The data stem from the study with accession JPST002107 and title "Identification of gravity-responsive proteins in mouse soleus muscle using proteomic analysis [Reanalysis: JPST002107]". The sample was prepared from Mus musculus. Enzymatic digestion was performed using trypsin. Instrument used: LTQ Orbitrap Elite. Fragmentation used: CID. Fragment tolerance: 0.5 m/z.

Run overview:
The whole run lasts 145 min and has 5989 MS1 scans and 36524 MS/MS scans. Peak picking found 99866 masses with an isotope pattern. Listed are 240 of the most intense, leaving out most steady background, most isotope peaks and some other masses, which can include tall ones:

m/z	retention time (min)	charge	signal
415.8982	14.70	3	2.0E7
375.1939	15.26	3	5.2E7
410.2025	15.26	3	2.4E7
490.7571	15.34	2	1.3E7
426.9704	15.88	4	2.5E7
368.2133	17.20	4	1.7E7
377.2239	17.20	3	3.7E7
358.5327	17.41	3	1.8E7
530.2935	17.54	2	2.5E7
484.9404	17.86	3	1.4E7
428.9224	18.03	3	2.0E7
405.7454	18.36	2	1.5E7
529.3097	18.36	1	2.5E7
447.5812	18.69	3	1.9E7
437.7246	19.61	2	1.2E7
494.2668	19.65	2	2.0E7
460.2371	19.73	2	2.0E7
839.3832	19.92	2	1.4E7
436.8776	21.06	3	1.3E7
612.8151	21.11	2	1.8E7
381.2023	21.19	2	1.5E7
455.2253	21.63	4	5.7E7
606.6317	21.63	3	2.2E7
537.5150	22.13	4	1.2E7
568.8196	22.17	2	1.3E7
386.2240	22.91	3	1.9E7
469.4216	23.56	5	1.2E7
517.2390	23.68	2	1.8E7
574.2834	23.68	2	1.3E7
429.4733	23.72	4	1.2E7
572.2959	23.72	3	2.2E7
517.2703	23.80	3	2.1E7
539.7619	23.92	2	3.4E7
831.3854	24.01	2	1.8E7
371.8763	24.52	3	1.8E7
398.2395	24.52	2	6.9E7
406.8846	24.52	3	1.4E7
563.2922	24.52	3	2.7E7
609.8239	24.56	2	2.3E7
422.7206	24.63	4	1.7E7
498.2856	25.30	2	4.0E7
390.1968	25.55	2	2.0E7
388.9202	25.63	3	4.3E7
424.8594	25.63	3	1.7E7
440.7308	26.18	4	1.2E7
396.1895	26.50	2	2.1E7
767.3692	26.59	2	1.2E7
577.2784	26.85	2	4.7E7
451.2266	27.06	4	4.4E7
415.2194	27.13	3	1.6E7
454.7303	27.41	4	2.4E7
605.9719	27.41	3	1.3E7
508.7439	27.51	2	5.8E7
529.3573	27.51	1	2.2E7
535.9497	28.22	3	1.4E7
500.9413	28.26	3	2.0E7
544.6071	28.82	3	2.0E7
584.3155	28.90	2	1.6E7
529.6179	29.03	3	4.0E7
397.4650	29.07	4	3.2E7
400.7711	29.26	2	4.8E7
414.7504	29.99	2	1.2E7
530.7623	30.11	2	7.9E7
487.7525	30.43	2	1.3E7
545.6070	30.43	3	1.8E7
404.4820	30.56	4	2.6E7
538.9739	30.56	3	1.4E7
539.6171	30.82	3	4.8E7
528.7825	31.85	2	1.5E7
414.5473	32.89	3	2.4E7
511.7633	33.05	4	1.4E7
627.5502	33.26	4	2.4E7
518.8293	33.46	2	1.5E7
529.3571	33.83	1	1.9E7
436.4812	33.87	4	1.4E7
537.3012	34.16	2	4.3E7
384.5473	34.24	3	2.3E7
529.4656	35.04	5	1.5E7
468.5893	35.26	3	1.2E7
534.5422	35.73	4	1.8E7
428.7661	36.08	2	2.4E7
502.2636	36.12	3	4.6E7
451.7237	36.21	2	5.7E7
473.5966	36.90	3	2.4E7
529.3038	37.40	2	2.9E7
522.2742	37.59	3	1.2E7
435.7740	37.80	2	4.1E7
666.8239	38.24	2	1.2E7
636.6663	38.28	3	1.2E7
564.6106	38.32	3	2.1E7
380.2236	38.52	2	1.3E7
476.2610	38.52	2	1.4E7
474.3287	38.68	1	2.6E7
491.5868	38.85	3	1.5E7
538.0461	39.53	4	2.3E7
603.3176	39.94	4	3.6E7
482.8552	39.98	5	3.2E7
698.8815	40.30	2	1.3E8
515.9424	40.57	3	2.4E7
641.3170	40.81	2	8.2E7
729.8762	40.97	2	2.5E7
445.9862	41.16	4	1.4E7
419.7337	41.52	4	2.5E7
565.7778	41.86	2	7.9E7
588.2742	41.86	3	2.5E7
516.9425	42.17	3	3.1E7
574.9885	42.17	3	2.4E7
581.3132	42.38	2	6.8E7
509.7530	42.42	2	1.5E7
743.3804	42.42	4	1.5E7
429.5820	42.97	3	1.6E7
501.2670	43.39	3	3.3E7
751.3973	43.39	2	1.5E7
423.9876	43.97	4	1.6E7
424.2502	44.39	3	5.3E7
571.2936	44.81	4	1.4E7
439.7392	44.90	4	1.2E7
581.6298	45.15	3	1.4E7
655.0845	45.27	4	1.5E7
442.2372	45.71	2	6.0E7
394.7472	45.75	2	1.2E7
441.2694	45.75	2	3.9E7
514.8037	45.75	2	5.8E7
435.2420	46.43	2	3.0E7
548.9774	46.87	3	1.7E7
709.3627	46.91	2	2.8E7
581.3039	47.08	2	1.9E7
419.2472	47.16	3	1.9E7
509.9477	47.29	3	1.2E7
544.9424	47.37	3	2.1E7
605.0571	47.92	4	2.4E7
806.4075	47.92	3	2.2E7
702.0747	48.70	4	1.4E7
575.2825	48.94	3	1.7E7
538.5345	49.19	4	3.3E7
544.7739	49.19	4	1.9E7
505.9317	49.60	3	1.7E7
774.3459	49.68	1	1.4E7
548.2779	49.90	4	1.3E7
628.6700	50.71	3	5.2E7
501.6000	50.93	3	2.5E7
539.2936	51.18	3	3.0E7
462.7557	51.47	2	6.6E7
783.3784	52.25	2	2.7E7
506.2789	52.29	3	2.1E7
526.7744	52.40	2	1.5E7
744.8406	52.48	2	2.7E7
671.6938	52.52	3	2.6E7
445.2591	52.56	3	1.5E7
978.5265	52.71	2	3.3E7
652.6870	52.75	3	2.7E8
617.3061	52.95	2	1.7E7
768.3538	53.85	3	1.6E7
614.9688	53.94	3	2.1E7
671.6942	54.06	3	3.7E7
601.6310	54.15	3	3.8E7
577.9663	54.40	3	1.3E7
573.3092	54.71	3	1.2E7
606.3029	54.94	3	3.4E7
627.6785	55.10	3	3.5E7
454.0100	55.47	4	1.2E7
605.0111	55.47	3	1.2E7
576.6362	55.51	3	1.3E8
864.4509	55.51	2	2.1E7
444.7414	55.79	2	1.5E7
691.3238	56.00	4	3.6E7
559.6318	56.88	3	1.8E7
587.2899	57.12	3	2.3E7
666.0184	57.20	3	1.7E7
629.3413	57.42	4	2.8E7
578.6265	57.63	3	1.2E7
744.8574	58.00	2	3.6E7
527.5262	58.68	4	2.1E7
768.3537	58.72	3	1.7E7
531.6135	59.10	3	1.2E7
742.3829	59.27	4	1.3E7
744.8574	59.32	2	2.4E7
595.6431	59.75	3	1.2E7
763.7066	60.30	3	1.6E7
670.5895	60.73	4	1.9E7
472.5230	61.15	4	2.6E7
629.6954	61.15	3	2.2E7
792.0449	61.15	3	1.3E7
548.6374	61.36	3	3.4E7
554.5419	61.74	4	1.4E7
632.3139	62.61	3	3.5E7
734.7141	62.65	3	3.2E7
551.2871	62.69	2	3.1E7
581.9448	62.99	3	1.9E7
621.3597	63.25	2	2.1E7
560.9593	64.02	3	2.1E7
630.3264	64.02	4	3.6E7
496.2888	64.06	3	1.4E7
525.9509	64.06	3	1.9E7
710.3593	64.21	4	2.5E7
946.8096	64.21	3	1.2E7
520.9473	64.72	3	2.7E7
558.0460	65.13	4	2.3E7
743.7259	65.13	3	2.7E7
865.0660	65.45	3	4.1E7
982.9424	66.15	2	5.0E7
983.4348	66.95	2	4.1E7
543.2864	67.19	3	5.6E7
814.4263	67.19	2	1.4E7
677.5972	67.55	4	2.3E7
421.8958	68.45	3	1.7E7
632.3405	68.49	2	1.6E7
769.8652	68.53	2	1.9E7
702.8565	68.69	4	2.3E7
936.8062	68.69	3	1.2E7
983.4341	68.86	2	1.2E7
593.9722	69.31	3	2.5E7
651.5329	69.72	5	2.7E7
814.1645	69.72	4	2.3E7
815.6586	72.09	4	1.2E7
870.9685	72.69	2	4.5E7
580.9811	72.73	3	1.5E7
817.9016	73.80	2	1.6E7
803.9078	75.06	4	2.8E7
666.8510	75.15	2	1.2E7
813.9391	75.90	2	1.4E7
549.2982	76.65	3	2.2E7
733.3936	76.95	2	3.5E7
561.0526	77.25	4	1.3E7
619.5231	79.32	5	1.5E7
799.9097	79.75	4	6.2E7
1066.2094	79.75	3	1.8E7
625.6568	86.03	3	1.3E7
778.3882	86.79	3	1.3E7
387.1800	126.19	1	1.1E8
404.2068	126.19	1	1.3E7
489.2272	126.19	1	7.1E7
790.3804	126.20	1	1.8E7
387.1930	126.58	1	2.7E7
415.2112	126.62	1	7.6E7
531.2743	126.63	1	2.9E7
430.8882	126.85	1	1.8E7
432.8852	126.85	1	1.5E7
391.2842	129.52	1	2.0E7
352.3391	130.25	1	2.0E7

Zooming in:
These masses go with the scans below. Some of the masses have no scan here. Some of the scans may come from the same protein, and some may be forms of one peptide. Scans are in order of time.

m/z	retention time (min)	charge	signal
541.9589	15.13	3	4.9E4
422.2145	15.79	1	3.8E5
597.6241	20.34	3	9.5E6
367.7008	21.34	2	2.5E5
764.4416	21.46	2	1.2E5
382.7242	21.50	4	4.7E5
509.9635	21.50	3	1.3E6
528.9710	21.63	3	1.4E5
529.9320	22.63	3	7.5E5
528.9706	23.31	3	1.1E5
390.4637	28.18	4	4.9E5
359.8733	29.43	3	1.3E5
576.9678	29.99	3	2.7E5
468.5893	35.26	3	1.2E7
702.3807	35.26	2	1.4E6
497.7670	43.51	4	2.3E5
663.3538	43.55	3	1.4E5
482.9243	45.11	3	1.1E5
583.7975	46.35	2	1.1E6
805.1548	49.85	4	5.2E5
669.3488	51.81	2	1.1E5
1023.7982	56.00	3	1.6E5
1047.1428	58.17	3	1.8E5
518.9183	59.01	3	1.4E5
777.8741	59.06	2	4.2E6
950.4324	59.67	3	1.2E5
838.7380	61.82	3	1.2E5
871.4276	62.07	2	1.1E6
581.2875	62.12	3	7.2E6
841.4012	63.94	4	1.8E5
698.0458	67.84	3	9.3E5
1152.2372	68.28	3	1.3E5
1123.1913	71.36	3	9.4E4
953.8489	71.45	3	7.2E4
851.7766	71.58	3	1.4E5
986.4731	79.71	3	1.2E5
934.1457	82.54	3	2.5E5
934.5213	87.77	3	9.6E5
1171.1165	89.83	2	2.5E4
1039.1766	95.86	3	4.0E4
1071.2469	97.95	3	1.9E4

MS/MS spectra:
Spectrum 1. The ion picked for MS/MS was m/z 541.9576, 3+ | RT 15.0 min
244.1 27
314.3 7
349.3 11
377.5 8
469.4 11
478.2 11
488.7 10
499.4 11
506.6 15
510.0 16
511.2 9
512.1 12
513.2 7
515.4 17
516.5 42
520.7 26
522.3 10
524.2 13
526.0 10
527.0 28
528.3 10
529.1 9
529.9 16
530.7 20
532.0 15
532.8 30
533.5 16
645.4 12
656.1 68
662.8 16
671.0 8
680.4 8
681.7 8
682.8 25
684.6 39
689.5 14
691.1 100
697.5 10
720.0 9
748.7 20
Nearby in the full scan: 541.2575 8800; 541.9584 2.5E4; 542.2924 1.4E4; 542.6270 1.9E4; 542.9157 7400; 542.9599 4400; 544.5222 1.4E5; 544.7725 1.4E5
Annotation: 244.1 [y2]; 697.5 [y6]; 349.3 [y6++]; 478.2 [y8++]; 656.1 [y11++]; 720.0 [y12++]; 314.3 [b2]; 691.1 [b11++]; 522.3 [b4-H2O]
Hits: {"K[+57.0215]KPEEEEPKVEPK": "25%", "KK[+57.0215]PEEEEPKVEPK": "15%", "[+57.0215]-KKPEEEEPKVEPK": "10%"}

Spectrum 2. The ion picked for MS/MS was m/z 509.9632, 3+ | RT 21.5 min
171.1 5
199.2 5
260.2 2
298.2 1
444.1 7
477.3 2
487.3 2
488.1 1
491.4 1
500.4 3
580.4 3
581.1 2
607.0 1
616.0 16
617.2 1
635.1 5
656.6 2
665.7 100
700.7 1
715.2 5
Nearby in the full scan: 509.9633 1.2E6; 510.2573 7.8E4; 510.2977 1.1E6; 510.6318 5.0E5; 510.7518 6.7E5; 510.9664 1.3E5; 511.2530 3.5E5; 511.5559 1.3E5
Annotation: 580.4 [y10++]; 616.0 [y11++]; 665.7 [y12++]; 444.1 [y12+++]; 715.2 [y13++]; 199.2 [b2]; 635.1 [b12++]; 656.6 [y12-H2O++]; 171.1 [a2]
Hits: {"VVVAADKAKEQELK": "90%"}

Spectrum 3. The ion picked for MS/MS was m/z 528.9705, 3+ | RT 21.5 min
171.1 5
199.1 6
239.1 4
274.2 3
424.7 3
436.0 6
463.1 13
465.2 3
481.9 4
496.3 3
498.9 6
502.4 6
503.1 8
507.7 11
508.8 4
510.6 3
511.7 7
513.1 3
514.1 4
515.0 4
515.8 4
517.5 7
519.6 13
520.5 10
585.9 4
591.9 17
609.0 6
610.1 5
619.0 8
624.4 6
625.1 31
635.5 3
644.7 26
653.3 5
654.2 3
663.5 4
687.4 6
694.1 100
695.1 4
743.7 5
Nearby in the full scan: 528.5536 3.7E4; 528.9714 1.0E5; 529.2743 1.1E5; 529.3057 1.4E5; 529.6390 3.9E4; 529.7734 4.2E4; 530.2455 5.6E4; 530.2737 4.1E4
Annotation: 515.8 [y8++]; 609.0 [y10++]; 644.7 [y11++]; 694.1 [y12++]; 463.1 [y12+++]; 199.1 [b2]; 663.5 [b12++]; 171.1 [a2]
Hits: {"VVVAADK[+57.0215]AKEQELK": "15%", "VVVAADKAK[+57.0215]EQELK": "15%", "VVVAADKAKE[+57.0215]QELK": "5%"}

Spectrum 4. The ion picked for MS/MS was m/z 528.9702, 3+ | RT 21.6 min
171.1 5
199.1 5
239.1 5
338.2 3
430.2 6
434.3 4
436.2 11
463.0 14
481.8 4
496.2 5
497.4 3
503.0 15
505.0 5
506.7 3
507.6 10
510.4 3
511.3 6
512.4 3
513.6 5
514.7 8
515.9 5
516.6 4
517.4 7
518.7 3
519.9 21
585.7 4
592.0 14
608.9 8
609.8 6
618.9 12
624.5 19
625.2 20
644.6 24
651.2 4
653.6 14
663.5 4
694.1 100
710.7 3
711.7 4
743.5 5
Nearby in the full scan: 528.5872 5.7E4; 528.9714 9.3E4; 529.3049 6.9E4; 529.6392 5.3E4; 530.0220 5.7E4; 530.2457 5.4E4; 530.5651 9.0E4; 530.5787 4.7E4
Annotation: 517.4 [y4]; 608.9 [y10++]; 644.6 [y11++]; 694.1 [y12++]; 463.0 [y12+++]; 743.5 [y13++]; 199.1 [b2]; 663.5 [b12++]; 171.1 [a2]
Hits: {"VVVAADK[+57.0215]AKEQELK": "30%", "VVVAADKAK[+57.0215]EQELK": "30%", "VVVAADKAKE[+57.0215]QELK": "10%"}

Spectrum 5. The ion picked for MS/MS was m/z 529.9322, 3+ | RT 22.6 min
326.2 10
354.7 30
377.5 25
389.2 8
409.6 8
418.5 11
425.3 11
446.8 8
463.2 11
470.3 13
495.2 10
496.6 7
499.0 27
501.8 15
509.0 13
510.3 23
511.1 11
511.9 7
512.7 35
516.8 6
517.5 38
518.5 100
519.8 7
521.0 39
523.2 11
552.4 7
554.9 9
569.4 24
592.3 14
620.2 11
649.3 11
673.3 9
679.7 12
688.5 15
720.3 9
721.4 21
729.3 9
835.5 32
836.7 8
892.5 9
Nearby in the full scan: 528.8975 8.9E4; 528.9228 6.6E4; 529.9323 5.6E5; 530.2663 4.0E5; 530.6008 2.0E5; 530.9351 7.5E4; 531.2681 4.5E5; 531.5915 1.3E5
Annotation: 463.2 [y4]; 592.3 [y5]; 721.4 [y6]; 835.5 [y7]; 418.5 [y7++]; 510.3 [y9++]; 569.4 [b5]; 377.5 [b7++]; 499.0 [b9++]; 552.4 [b5-NH3]; 425.3 [b8-H2O++]
Hits: {"[+57.0215]-KVLGNPSNEEMNAK": "20%", "K[+57.0215]VLGNPSNEEMNAK": "15%"}

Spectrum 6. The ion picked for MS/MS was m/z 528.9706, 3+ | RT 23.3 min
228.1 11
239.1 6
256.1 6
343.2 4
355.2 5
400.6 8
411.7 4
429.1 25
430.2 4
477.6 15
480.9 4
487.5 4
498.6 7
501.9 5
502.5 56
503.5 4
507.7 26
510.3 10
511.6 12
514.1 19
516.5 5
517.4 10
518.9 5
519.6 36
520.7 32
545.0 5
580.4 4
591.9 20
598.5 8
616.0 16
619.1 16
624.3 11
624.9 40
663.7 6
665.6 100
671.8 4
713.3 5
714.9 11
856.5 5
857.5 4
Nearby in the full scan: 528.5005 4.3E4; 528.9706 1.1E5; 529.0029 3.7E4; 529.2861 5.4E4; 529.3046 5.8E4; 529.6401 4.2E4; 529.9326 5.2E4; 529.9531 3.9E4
Compared with scan 2, this peptide measures about 57.02 Da heavier. Recurring here: that scan's y10++, y11++, y12++ and y13++. Moved by the same mass: that scan's b2 to 256.1.
Annotation: 517.4 [y4]; 487.5 [y8++]; 545.0 [y9++]; 580.4 [y10++]; 616.0 [y11++]; 665.6 [y12++]; 714.9 [y13++]; 256.1 [b2]; 355.2 [b3]; 228.1 [a2]
Hits: {"[+57.0215]-VVVAADKAKEQELK": "80%"}

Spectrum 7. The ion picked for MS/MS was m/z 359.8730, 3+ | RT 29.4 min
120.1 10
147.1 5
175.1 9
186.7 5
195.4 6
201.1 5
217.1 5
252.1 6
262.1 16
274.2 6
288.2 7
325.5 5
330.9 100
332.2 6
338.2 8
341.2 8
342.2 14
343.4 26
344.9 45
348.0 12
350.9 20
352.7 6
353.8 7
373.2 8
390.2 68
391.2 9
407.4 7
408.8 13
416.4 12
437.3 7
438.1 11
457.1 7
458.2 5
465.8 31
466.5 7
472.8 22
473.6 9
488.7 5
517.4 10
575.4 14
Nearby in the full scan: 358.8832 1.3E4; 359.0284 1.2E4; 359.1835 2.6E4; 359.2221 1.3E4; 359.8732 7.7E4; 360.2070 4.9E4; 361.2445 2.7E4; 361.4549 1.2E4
Annotation: 175.1 [y1]; 262.1 [y2]; 390.2 [y3]; 252.1 [y4++]; 437.3 [y7++]; 465.8 [y8++]; 575.4 [b5]; 288.2 [b5++]; 344.9 [b6++]; 408.8 [b7++]; 120.1 [imm(F)]; 391.2 [y3 isotope]
Hits: {"FGKELIQSR": "90%"}

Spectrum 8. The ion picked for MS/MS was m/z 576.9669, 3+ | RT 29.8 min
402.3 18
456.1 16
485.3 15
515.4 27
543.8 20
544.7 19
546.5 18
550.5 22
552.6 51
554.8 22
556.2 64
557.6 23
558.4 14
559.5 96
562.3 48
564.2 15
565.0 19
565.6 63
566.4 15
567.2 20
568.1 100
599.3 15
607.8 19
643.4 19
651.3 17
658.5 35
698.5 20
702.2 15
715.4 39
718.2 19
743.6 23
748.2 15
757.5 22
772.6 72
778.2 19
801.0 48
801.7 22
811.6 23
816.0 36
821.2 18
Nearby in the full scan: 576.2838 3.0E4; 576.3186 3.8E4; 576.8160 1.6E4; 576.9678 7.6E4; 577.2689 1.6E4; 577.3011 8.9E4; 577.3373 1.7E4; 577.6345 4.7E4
Annotation: 402.3 [y3]; 515.4 [y4]; 643.4 [y5]; 757.5 [y6]; 743.6 [y12++]; 801.0 [y13++]; 543.8 [b9++]; 607.8 [b10++]; 778.2 [b13++]
Hits: {"KDGEEIDK[+57.0215]NQINIR": "25%", "KDGE[+57.0215]EIDKNQINIR": "10%", "KDGEE[+57.0215]IDKNQINIR": "10%", "[+57.0215]-KDGEEIDKNQINIR": "10%"}

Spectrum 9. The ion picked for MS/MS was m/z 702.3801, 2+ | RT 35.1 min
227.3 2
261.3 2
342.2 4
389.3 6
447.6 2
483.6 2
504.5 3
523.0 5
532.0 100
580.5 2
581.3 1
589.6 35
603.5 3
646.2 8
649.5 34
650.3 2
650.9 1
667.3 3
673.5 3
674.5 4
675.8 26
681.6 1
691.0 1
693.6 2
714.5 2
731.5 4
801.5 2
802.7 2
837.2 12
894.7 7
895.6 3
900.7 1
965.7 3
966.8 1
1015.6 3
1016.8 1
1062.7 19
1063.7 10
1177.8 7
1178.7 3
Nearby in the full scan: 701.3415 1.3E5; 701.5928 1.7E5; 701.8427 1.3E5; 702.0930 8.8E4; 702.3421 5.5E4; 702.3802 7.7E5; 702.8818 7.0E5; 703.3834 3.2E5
Annotation: 261.3 [y3]; 389.3 [y4]; 504.5 [y5]; 603.5 [y6]; 731.5 [y7]; 894.7 [y8]; 965.7 [y9]; 483.6 [y9++]; 1062.7 [y10]; 532.0 [y10++]; 1177.8 [y11]; 589.6 [y11++]; 646.2 [y12++]; 342.2 [b3]; 673.5 [b6]; 900.7 [b8]; 1015.6 [b9]; 523.0 [y10-H2O++]; 580.5 [y11-H2O++]; 693.6 [precursor-H2O++]; 895.6 [y8 isotope]; 966.8 [y9 isotope]; 1016.8 [b9 isotope]; 1063.7 [y10 isotope]; 1178.7 [y11 isotope]
Hits: {"ILDPAYQVDKGGK": "99%"}

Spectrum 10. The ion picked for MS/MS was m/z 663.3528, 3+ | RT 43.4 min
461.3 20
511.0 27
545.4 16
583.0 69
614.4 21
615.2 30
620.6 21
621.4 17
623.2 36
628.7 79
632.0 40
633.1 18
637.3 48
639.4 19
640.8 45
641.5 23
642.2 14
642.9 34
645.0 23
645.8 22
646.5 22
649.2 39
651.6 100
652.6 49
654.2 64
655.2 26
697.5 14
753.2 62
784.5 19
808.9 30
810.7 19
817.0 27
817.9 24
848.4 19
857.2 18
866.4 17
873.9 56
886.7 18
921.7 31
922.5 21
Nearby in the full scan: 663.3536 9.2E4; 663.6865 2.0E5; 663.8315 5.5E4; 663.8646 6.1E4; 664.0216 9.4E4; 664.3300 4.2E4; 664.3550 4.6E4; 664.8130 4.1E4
Annotation: 461.3 [y7++]; 511.0 [y8++]; 639.4 [y10++]; 753.2 [y12++]; 817.0 [y13++]; 873.9 [y14++]; 857.2 [b14++]; 921.7 [b15++]; 583.0 [b5 or y14+++]
Hits: {"EIIQVQKEVHEELHEK": "99%"}

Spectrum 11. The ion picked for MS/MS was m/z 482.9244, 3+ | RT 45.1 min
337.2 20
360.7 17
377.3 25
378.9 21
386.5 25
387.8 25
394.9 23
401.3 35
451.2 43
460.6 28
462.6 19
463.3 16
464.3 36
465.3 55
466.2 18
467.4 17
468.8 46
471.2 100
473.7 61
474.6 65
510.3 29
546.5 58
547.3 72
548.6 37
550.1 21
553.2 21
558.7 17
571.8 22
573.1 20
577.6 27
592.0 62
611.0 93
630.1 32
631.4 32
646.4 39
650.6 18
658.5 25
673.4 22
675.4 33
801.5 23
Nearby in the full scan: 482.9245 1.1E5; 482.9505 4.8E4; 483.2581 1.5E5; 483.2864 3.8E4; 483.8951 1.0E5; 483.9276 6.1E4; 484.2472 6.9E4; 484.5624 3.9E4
Against scan 9, this peptide measures about 43.01 Da heavier. Shared peaks include that scan's b6. Shifted by that mass, divided by the ion's charge: scan 9's y5 to 547.3, y6 to 646.4, y10++ to 553.2, y11++ to 611.0.
Annotation: 547.3 [y5]; 646.4 [y6]; 387.8 [y7++]; 553.2 [y10++]; 611.0 [y11++]; 510.3 [b5]; 673.4 [b6]; 801.5 [b7]; 401.3 [b7++]; 451.2 [b8++]; 337.2 [b6++ or y9+++]
Hits: {"ILDPAYQVDK[+43.0058]GGK": "75%", "ILDPAYQVDKGGK[+43.0058]": "15%"}

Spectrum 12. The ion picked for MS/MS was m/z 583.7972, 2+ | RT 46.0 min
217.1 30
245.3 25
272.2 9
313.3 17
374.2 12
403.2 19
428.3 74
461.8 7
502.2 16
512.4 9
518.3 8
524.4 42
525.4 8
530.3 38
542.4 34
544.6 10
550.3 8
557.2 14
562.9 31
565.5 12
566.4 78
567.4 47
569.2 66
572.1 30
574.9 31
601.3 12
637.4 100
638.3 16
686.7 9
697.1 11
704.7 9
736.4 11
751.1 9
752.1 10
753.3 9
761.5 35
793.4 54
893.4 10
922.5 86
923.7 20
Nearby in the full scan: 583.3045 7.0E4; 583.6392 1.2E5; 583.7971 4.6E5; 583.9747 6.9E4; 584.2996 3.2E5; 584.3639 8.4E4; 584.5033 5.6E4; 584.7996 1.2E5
Annotation: 403.2 [y3]; 566.4 [y4]; 637.4 [y5]; 736.4 [y6]; 793.4 [y7]; 922.5 [y8]; 461.8 [y8++]; 518.3 [y9++]; 245.3 [b2]; 374.2 [b3]; 530.3 [b5]; 601.3 [b6]; 893.4 [b8]; 217.1 [a2]; 574.9 [precursor-H2O++]; 638.3 [y5 isotope]; 923.7 [y8 isotope]
Hits: {"MIEGVAYEVR": "99%"}

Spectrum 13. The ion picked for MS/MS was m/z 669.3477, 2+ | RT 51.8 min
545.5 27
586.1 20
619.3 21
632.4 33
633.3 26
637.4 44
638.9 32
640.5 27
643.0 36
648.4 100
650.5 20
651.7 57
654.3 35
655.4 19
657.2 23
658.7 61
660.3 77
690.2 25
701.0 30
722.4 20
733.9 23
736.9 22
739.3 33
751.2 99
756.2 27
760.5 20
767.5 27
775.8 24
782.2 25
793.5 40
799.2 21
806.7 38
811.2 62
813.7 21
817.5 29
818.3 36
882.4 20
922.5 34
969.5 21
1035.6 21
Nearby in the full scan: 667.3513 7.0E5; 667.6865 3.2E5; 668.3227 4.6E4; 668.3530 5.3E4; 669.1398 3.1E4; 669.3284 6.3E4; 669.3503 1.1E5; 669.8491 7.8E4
Annotation: 637.4 [y5]; 793.5 [y7]; 922.5 [y8]; 1035.6 [y9]; 545.5 [b4]; 660.3 [precursor-H2O++]
Hits: {"[+43.0058]-KMIEGVAYEVR": "35%", "K[+43.0058]MIEGVAYEVR": "35%"}

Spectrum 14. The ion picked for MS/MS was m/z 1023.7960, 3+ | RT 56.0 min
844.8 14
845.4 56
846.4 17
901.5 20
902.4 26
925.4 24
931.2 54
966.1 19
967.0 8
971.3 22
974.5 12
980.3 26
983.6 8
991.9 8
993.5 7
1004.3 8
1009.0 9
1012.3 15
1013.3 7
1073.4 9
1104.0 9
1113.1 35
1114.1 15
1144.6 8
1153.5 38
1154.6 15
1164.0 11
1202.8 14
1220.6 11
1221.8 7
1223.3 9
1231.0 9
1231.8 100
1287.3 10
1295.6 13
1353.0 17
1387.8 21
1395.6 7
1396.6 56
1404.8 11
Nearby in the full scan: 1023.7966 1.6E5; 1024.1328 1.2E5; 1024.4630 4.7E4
Annotation: 845.4 [y7]; 1220.6 [y10]; 844.8 [y14++]; 901.5 [y15++]; 966.1 [y16++]; 1073.4 [y18++]; 1153.5 [y19++]; 1202.8 [y20++]; 1295.6 [y22++]; 902.4 [y23+++]; 1396.6 [y24++]; 931.2 [y24+++]; 925.4 [b8]; 1113.1 [b19++]; 846.4 [y7 isotope]
Hits: {"MFSNQ[+0.9840]GVC[+57.0215]TLEIRKPSPYDGGTYC[+57.0215]C[+57.0215]K": "15%", "MFSNQGVC[+57.0215]TLEIRKPSPYDGGTYC[+57.0215]C[+57.0215]K as its M+1 isotope": "15%", "MFSN[+0.9840]QGVC[+57.0215]TLEIRKPSPYDGGTYC[+57.0215]C[+57.0215]K": "5%", "MFSNQGVC[+57.0215]TLEIR[+0.9840]KPSPYDGGTYC[+57.0215]C[+57.0215]K": "5%"}

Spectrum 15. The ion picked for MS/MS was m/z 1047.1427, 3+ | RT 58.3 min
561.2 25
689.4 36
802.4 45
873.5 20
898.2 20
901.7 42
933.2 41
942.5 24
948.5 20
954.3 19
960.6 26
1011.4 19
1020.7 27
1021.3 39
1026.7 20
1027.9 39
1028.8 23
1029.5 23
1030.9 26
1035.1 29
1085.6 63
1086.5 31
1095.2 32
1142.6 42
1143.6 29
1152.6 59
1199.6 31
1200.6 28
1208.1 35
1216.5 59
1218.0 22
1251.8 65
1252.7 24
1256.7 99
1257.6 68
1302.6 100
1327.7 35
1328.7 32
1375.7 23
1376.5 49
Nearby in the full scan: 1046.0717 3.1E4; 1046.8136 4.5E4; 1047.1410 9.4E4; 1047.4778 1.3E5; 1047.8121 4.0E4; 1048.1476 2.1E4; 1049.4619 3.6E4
Annotation: 561.2 [y5]; 689.4 [y6]; 802.4 [y7]; 873.5 [y8]; 1085.6 [y10]; 1142.6 [y11]; 1199.6 [y12]; 1256.7 [y13]; 1327.7 [y14]; 901.7 [y19++]; 1030.9 [y21++]; 1095.2 [y22++]; 1152.6 [y23++]; 1216.5 [y24++]; 1302.6 [y26++]; 1376.5 [y27++]; 960.6 [y28+++]; 942.5 [b17++]; 1027.9 [b20++]; 898.2 [b16-H2O++]; 1086.5 [y10 isotope]; 1143.6 [y11 isotope]; 1200.6 [y12 isotope]; 1257.6 [y13 isotope]; 1328.7 [y14 isotope]
Hits: {"MEQFTAQN[+0.9840]EEEKTGGMAGGGPDALQTDGLR": "70%"}

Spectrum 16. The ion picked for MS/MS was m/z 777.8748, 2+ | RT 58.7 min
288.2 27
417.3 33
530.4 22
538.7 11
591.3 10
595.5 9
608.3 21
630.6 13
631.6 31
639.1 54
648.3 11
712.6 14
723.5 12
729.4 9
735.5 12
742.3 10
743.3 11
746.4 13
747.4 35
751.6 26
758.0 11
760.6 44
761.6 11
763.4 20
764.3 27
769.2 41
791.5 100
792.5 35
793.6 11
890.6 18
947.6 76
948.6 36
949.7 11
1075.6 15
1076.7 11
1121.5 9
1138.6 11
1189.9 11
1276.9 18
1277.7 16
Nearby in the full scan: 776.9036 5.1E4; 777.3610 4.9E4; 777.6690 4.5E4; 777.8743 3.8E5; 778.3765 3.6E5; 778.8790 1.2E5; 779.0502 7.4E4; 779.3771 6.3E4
Annotation: 288.2 [y2]; 417.3 [y3]; 530.4 [y4]; 631.6 [y5]; 791.5 [y6]; 890.6 [y7]; 947.6 [y8]; 1075.6 [y9]; 538.7 [y9++]; 595.5 [y10++]; 639.1 [y11++]; 712.6 [y12++]; 608.3 [b5]; 764.3 [b7]; 1138.6 [b10]; 591.3 [b5-NH3]; 648.3 [b6-NH3]; 746.4 [b7-H2O]; 747.4 [b7-NH3]; 1121.5 [b10-NH3]; 769.2 [precursor-H2O++]; 792.5 [y6 isotope]; 948.6 [y8 isotope]; 1076.7 [y9 isotope]
Hits: {"MFSNQGVC[+57.0215]TLEIR": "99%"}

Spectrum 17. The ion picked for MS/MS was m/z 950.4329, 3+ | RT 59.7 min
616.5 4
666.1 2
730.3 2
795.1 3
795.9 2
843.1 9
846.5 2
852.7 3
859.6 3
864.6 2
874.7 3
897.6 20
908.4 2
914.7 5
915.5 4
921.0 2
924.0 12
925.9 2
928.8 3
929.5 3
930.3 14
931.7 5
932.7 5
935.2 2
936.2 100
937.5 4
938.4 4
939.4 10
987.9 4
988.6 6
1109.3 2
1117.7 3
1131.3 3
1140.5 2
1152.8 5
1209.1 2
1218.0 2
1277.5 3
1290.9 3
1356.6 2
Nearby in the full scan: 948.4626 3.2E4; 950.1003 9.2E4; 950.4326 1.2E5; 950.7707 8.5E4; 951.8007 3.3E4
Annotation: 730.3 [b11++]; 795.1 [b12++]; 859.6 [b13++]; 1117.7 [b17++]
Hits: {"HDC[+57.0215]DLLREQYEEEMEAK[+57.0215]AELQR": "15%", "HDC[+57.0215]DLLREQYEEEM[+57.0215]EAKAELQR": "10%", "HDC[+57.0215]DLLREQYEEEME[+57.0215]AKAELQR": "5%"}

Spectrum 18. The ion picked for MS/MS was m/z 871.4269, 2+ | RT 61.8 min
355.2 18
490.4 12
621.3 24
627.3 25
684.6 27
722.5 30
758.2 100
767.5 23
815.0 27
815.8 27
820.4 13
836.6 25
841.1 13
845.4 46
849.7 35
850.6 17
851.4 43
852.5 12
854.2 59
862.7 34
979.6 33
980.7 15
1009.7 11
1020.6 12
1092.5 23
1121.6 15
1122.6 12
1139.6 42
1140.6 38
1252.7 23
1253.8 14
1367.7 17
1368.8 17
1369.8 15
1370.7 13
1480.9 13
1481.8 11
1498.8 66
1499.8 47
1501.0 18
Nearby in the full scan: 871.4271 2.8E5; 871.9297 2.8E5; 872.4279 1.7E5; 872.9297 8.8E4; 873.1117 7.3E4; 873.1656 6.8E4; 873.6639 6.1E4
Annotation: 621.3 [y5]; 722.5 [y6]; 851.4 [y7]; 979.6 [y8]; 1139.6 [y9]; 1252.7 [y10]; 1367.7 [y11]; 684.6 [y11++]; 758.2 [y12++]; 815.0 [y13++]; 1020.6 [b8]; 1121.6 [b9]; 1498.8 [b12]; 355.2 [y3-H2O]; 490.4 [b4 or y8++]; 862.7 [precursor-H2O++]; 852.5 [y7 isotope]; 980.7 [y8 isotope]; 1140.6 [y9 isotope]; 1253.8 [y10 isotope]; 1368.8 [y11 isotope]; 1499.8 [b12 isotope]
Hits: {"LNFDLC[+57.0215]KETTFEPK": "99%"}

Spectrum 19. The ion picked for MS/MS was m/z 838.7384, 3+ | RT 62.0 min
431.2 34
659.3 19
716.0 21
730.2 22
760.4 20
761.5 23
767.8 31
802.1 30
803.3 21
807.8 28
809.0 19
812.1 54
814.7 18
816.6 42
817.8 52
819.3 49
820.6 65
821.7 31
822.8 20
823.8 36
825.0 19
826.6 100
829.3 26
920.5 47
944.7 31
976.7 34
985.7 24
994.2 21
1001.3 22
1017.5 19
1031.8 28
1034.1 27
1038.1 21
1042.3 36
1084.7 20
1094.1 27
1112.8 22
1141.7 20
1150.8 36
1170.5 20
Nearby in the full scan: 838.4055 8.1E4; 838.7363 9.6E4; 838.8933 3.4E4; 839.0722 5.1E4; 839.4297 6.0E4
Annotation: 431.2 [y4]; 659.3 [y6]; 819.3 [y7]; 920.5 [y8]; 802.1 [y14++]; 944.7 [y16++]; 1001.3 [y17++]; 716.0 [b13++]; 985.7 [b17++]; 1042.3 [b18++]; 1170.5 [b21++]; 1084.7 [y19-H2O++]
Hits: {"LTINALERTDSDTYTC[+57.0215]DIGQAR as its M+1 isotope": "50%", "LTIN[+0.9840]ALERTDSDTYTC[+57.0215]DIGQAR": "40%"}

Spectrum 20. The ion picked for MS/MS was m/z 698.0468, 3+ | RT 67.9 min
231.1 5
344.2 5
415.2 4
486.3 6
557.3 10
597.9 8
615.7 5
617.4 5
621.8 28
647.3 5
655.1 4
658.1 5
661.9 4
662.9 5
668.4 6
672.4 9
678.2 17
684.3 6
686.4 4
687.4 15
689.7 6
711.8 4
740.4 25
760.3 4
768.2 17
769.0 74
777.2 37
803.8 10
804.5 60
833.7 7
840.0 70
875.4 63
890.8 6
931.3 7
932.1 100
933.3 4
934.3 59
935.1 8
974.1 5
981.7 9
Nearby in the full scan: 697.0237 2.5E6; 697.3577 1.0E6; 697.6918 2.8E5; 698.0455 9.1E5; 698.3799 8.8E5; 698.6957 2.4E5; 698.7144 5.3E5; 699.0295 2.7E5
Annotation: 687.4 [y6]; 661.9 [y11++]; 768.2 [y14++]; 803.8 [y15++]; 875.4 [y17++]; 621.8 [y18+++]; 231.1 [b2]; 344.2 [b3]; 415.2 [b4]; 486.3 [b5]; 557.3 [b6]
Hits: {"MVLAAAGGVEHQQLLDLAQK": "99%"}

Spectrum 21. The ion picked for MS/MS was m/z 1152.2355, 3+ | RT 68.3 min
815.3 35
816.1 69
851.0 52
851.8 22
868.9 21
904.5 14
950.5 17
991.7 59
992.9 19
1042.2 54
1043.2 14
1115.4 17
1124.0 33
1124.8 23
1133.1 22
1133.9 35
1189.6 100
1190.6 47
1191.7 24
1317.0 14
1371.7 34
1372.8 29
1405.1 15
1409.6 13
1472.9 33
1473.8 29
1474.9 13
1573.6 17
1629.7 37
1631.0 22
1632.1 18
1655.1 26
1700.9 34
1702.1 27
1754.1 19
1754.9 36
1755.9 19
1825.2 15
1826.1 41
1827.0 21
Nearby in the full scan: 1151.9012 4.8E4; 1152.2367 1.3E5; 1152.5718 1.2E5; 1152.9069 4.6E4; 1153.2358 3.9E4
Annotation: 950.5 [y9]; 1189.6 [y12]; 1629.7 [y16]; 815.3 [y16++]; 1700.9 [y17]; 851.0 [y17++]; 991.7 [y20++]; 1042.2 [y21++]; 1409.6 [y27++]; 1371.7 [b11]; 1133.1 [b20++]; 1190.6 [y12 isotope]; 1372.8 [b11 isotope]; 1702.1 [y17 isotope]
Hits: {"FFNEVFRDSTQTPAIAPQSQPAATDSSVSVQK as its M+1 isotope": "50%", "FFNEVFR[+0.9840]DSTQTPAIAPQSQPAATDSSVSVQK": "30%"}

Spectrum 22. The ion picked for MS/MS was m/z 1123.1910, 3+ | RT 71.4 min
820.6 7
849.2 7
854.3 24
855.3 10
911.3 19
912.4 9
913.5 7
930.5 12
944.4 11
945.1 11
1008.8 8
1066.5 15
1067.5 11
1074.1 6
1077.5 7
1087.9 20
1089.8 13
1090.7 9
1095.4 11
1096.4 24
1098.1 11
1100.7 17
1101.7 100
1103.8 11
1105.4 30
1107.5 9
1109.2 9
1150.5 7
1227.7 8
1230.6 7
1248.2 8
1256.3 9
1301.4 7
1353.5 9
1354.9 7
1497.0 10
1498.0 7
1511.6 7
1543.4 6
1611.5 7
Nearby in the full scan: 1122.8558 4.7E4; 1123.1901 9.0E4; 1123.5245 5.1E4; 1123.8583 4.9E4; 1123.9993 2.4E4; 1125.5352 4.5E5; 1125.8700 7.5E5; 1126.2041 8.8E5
Annotation: none made
Hits: no reliable match

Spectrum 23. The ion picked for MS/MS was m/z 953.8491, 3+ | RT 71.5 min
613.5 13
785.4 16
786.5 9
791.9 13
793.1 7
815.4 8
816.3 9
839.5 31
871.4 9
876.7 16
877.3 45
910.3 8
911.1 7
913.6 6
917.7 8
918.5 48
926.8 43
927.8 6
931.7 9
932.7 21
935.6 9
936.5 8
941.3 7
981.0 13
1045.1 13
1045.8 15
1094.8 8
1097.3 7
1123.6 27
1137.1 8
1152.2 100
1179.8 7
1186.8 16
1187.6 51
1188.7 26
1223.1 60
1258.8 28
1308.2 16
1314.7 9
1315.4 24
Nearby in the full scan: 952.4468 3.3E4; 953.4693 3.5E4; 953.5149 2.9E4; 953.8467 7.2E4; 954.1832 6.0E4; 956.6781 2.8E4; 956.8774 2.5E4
Annotation: 785.4 [y7]; 913.6 [y8]; 613.5 [y11++]; 981.0 [y17++]; 1045.8 [y18++]; 1123.6 [y20++]; 1152.2 [y21++]; 1187.6 [y22++]; 1223.1 [y23++]; 1258.8 [y24++]; 1315.4 [y25++]; 877.3 [y25+++]; 871.4 [a10 or y25-H2O+++]; 786.5 [y7 isotope]
Hits: {"MVLAAAGGVEHQ[+0.9840]QLLDLAQKHLSSVSR": "35%", "MVLAAAGGVEHQQ[+0.9840]LLDLAQKHLSSVSR": "35%", "MVLAAAGGVEHQQLLDLAQ[+0.9840]KHLSSVSR": "15%"}

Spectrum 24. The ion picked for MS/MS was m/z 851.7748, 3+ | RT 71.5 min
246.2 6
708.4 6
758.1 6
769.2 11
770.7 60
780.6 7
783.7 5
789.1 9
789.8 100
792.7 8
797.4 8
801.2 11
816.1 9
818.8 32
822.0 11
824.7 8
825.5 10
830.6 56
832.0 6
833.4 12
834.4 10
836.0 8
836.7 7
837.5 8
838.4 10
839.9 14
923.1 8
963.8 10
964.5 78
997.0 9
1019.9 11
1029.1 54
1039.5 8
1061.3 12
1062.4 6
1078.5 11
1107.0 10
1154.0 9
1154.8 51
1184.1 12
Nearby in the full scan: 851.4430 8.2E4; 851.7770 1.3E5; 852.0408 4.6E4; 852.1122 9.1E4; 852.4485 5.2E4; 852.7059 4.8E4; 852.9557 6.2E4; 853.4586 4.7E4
Annotation: none made
Hits: no reliable match

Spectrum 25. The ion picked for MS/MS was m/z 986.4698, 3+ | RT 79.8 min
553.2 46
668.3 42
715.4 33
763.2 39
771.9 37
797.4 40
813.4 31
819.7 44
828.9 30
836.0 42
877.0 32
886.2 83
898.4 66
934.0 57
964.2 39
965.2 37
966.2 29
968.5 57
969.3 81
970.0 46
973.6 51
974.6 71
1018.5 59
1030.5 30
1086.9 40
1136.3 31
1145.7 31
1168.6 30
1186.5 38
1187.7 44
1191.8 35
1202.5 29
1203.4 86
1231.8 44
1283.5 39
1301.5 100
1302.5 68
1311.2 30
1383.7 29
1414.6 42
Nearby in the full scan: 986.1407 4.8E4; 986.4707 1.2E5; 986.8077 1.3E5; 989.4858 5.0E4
Annotation: 553.2 [y5]; 668.3 [y6]; 797.4 [y7]; 898.4 [y8]; 1186.5 [y10]; 1301.5 [y11]; 1414.6 [y12]; 973.6 [b9]; 1187.7 [b11]; 715.4 [b13++]; 771.9 [b14++]; 886.2 [b16++]; 1202.5 [b21++]; 1168.6 [y10-H2O]; 828.9 [y14++ or b15++]; 1302.5 [y11 isotope]
Hits: {"IHYTNTSGVLTLEILDC[+57.0215]QTEDGGTYR as its M+1 isotope": "85%"}

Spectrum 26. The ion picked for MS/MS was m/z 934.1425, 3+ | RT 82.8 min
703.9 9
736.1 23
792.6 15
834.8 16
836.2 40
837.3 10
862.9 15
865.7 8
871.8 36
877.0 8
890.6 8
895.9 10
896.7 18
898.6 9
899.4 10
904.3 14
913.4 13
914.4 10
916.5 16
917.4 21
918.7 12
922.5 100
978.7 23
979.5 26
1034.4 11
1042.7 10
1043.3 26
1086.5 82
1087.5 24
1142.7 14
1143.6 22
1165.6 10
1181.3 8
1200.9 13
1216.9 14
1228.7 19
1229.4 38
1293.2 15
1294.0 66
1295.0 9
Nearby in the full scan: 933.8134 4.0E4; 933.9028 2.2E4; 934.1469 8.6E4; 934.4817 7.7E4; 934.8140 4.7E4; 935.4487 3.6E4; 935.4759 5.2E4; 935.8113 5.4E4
Annotation: 836.2 [y15++]; 871.8 [y16++]; 922.5 [y17++]; 1200.9 [y22++]; 1229.4 [y23++]; 1294.0 [y24++]; 896.7 [y25+++]; 899.4 [b18++]; 1086.5 [y20++ or b21++]
Hits: {"ITEGDLSQLTASIRAPSGN[+0.9840]EEPC[+57.0215]LLK": "35%"}

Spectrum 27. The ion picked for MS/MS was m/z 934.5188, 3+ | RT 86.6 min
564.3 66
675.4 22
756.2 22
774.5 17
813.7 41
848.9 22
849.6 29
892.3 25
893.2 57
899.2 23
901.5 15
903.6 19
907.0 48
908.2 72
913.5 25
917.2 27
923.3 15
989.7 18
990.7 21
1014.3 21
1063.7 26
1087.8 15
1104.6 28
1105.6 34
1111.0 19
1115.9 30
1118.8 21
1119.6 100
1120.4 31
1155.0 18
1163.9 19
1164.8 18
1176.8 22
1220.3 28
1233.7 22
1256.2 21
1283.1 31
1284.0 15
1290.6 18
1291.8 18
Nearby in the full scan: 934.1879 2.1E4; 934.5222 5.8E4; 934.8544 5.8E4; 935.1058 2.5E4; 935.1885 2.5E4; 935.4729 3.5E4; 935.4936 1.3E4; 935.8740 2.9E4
Annotation: 675.4 [y7]; 774.5 [y8]; 1105.6 [y11]; 1291.8 [y13]; 1119.6 [y22++]; 1233.7 [y24++]; 1283.1 [y25++]; 564.3 [b5]; 756.2 [b14++]; 813.7 [b15++]; 848.9 [b16++]; 1256.2 [b24++]
Hits: {"VHVIDPPKIILDGLDADN[+0.9840]TVTVIAGSK": "20%", "VHVIDPPKIILDGLDADNTVTVIAGSK as its M+1 isotope": "15%"}

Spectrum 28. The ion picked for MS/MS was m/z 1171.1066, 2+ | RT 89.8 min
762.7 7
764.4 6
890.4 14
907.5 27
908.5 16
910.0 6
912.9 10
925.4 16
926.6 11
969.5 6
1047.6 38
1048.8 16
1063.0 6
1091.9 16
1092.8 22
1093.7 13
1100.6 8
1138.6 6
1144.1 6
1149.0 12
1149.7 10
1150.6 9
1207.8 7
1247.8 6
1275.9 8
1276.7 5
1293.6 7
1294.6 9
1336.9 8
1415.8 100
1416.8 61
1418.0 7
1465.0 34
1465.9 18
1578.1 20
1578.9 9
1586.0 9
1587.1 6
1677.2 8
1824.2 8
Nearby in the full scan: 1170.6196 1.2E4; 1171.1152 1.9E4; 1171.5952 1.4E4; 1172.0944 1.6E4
Annotation: 1047.6 [y9]; 1247.8 [y11]; 1415.8 [y13]; 1586.0 [y15]; 1294.6 [b15]; 1048.8 [y9 isotope]; 1416.8 [y13 isotope]; 1587.1 [y15 isotope]
Hits: {"ASGPGLN[+0.9840]ASGIPASLPVEFTIDAR": "25%", "ASGPGLNASGIPASLPVEFTIDAR as its M+1 isotope": "15%"}

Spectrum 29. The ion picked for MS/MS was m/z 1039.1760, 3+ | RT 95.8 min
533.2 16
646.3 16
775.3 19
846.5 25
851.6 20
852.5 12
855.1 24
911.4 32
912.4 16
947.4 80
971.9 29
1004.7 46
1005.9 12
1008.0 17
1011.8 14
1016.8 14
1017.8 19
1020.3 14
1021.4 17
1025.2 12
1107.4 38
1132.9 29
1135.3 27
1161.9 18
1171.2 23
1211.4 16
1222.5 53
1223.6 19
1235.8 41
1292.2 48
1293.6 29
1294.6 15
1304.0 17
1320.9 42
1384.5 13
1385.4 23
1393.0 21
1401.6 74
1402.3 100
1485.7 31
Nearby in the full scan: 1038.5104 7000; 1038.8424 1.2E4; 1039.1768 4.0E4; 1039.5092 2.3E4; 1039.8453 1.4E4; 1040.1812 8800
Annotation: 533.2 [y5]; 646.3 [y6]; 775.3 [y7]; 846.5 [y8]; 947.4 [y9]; 1107.4 [y10]; 1222.5 [y11]; 1293.6 [y12]; 1132.9 [y20++]; 1304.0 [y22++]; 1401.6 [y24++]; 851.6 [b7]; 855.1 [b14++]; 911.4 [b15++]; 1004.7 [b17++]; 1135.3 [b19++]; 1384.5 [b24++]; 852.5 [b7 isotope]; 1223.6 [y11 isotope]; 1294.6 [y12 isotope]
Hits: {"LAQPVWRPPEFEEELADC[+57.0215]TAELGETVK as its M+1 isotope": "85%"}

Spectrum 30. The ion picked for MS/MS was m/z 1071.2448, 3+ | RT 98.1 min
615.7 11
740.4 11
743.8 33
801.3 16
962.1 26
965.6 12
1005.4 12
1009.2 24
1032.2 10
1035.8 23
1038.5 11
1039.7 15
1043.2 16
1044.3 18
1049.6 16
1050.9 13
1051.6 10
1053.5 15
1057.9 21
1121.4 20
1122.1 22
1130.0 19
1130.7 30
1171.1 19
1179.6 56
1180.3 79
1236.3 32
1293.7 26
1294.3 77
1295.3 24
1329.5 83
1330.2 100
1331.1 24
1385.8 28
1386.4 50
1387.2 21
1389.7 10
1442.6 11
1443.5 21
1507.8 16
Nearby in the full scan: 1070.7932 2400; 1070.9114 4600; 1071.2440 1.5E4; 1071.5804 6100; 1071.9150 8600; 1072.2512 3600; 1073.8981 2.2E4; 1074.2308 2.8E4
Annotation: 743.8 [y12++]; 801.3 [y13++]; 965.6 [y16++]; 1009.2 [y17++]; 1130.0 [y19++]; 1179.6 [y20++]; 1236.3 [y21++]; 1293.7 [y22++]; 1329.5 [y23++]; 1385.8 [y24++]; 1442.6 [y25++]; 740.4 [b7]; 962.1 [y25+++ or b18-H2O++]
Hits: {"VVELLADIVQNSSLEDSQIEKERDVILR as its M+1 isotope": "80%", "VVELLADIVQN[+0.9840]SSLEDSQIEKERDVILR": "5%"}

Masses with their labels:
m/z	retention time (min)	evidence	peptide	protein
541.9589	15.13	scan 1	K[+57.0215]KPEEEEPKVEPK (only a guess)	Ttn, if the peptide is right
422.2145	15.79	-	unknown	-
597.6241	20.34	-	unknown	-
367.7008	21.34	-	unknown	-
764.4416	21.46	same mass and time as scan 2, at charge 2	VVVAADKAKEQELK	Ttn
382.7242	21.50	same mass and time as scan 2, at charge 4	VVVAADKAKEQELK	Ttn
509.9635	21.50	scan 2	VVVAADKAKEQELK	Ttn
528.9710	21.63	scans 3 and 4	VVVAADK[+57.0215]AKEQELK (only a guess)	Ttn, if the peptide is right
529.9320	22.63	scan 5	[+57.0215]-KVLGNPSNEEMNAK (only a guess)	Myl1, if the peptide is right
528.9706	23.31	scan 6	[+57.0215]-VVVAADKAKEQELK (uncertain)	Ttn, if the peptide is right
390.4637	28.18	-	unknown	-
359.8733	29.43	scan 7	FGKELIQSR	-
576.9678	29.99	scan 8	KDGEEIDK[+57.0215]NQINIR (only a guess)	Mybpc1, if the peptide is right
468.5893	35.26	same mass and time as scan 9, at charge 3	ILDPAYQVDKGGK	Mybpc1
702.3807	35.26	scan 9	ILDPAYQVDKGGK	Mybpc1
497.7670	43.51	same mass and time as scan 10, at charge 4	EIIQVQKEVHEELHEK	Ttn
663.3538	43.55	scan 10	EIIQVQKEVHEELHEK	Ttn
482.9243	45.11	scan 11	ILDPAYQVDK[+43.0058]GGK (site uncertain)	Mybpc1
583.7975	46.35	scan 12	MIEGVAYEVR	Mybpc1
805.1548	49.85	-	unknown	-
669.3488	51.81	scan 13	[+43.0058]-KMIEGVAYEVR (only a guess)	Mybpc1, if the peptide is right
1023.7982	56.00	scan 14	MFSNQ[+0.9840]GVC[+57.0215]TLEIRKPSPYDGGTYC[+57.0215]C[+57.0215]K (only a guess)	Mybpc1, if the peptide is right
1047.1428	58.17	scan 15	MEQFTAQN[+0.9840]EEEKTGGMAGGGPDALQTDGLR (uncertain)	Synpo2, if the peptide is right
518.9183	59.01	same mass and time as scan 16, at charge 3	MFSNQGVC[+57.0215]TLEIR	Mybpc1
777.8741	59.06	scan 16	MFSNQGVC[+57.0215]TLEIR	Mybpc1
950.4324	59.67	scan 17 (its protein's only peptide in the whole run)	HDC[+57.0215]DLLREQYEEEMEAK[+57.0215]AELQR (only a guess)	Myh6, if the peptide is right (rests on one peptide)
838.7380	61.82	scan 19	LTINALERTDSDTYTC[+57.0215]DIGQAR as its M+1 isotope (uncertain)	Obscn
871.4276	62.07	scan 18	LNFDLC[+57.0215]KETTFEPK	Mybpc1
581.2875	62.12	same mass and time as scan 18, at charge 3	LNFDLC[+57.0215]KETTFEPK	Mybpc1
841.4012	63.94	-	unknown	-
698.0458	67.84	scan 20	MVLAAAGGVEHQQLLDLAQK	Uqcrc1
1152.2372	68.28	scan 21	FFNEVFRDSTQTPAIAPQSQPAATDSSVSVQK as its M+1 isotope (uncertain)	Cpt2, if the peptide is right
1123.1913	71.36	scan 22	unknown	-
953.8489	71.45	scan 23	MVLAAAGGVEHQ[+0.9840]QLLDLAQKHLSSVSR (site uncertain)	Uqcrc1
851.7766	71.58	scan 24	unknown	-
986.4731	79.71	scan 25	IHYTNTSGVLTLEILDC[+57.0215]QTEDGGTYR as its M+1 isotope	Ttn
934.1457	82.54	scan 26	ITEGDLSQLTASIRAPSGN[+0.9840]EEPC[+57.0215]LLK (only a guess)	Flnc, if the peptide is right
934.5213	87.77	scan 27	VHVIDPPKIILDGLDADN[+0.9840]TVTVIAGSK (only a guess)	Mybpc1, if the peptide is right
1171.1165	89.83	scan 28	ASGPGLN[+0.9840]ASGIPASLPVEFTIDAR (only a guess)	Flnc, if the peptide is right
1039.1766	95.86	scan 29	LAQPVWRPPEFEEELADC[+57.0215]TAELGETVK as its M+1 isotope	Obscn
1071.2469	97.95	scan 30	VVELLADIVQNSSLEDSQIEKERDVILR as its M+1 isotope (modification uncertain)	Uqcrc1

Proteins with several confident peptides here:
- Scans 2, 10 and 25: 3 peptides of Titin (Ttn, A2ASS6). These scans cover residues 478-491, 10035-10050 and 34209-34234 of its 35213 residues. Scans 1, 3, 4 and 6 may belong here too.
- Scans 9, 11, 12, 16 and 18: 4 peptides of Myosin-binding protein C, slow-type (Mybpc1, A0A571BEN1). These scans cover residues 244-256, 656-669, 671-680 and 1064-1076 of its 1139 residues. Scans 8, 13, 14 and 27 may belong here too.
- Scans 19 and 29: 2 peptides of Obscurin (Obscn, A2AAJ9). These scans cover residues 3404-3425 and 6955-6981 of its 8886 residues.
- Scans 20, 23 and 30: 3 peptides of Cytochrome b-c1 complex subunit 1, mitochondrial (Uqcrc1, Q9CZ13). These scans cover residues 143-170 and 229-255 of its 480 residues.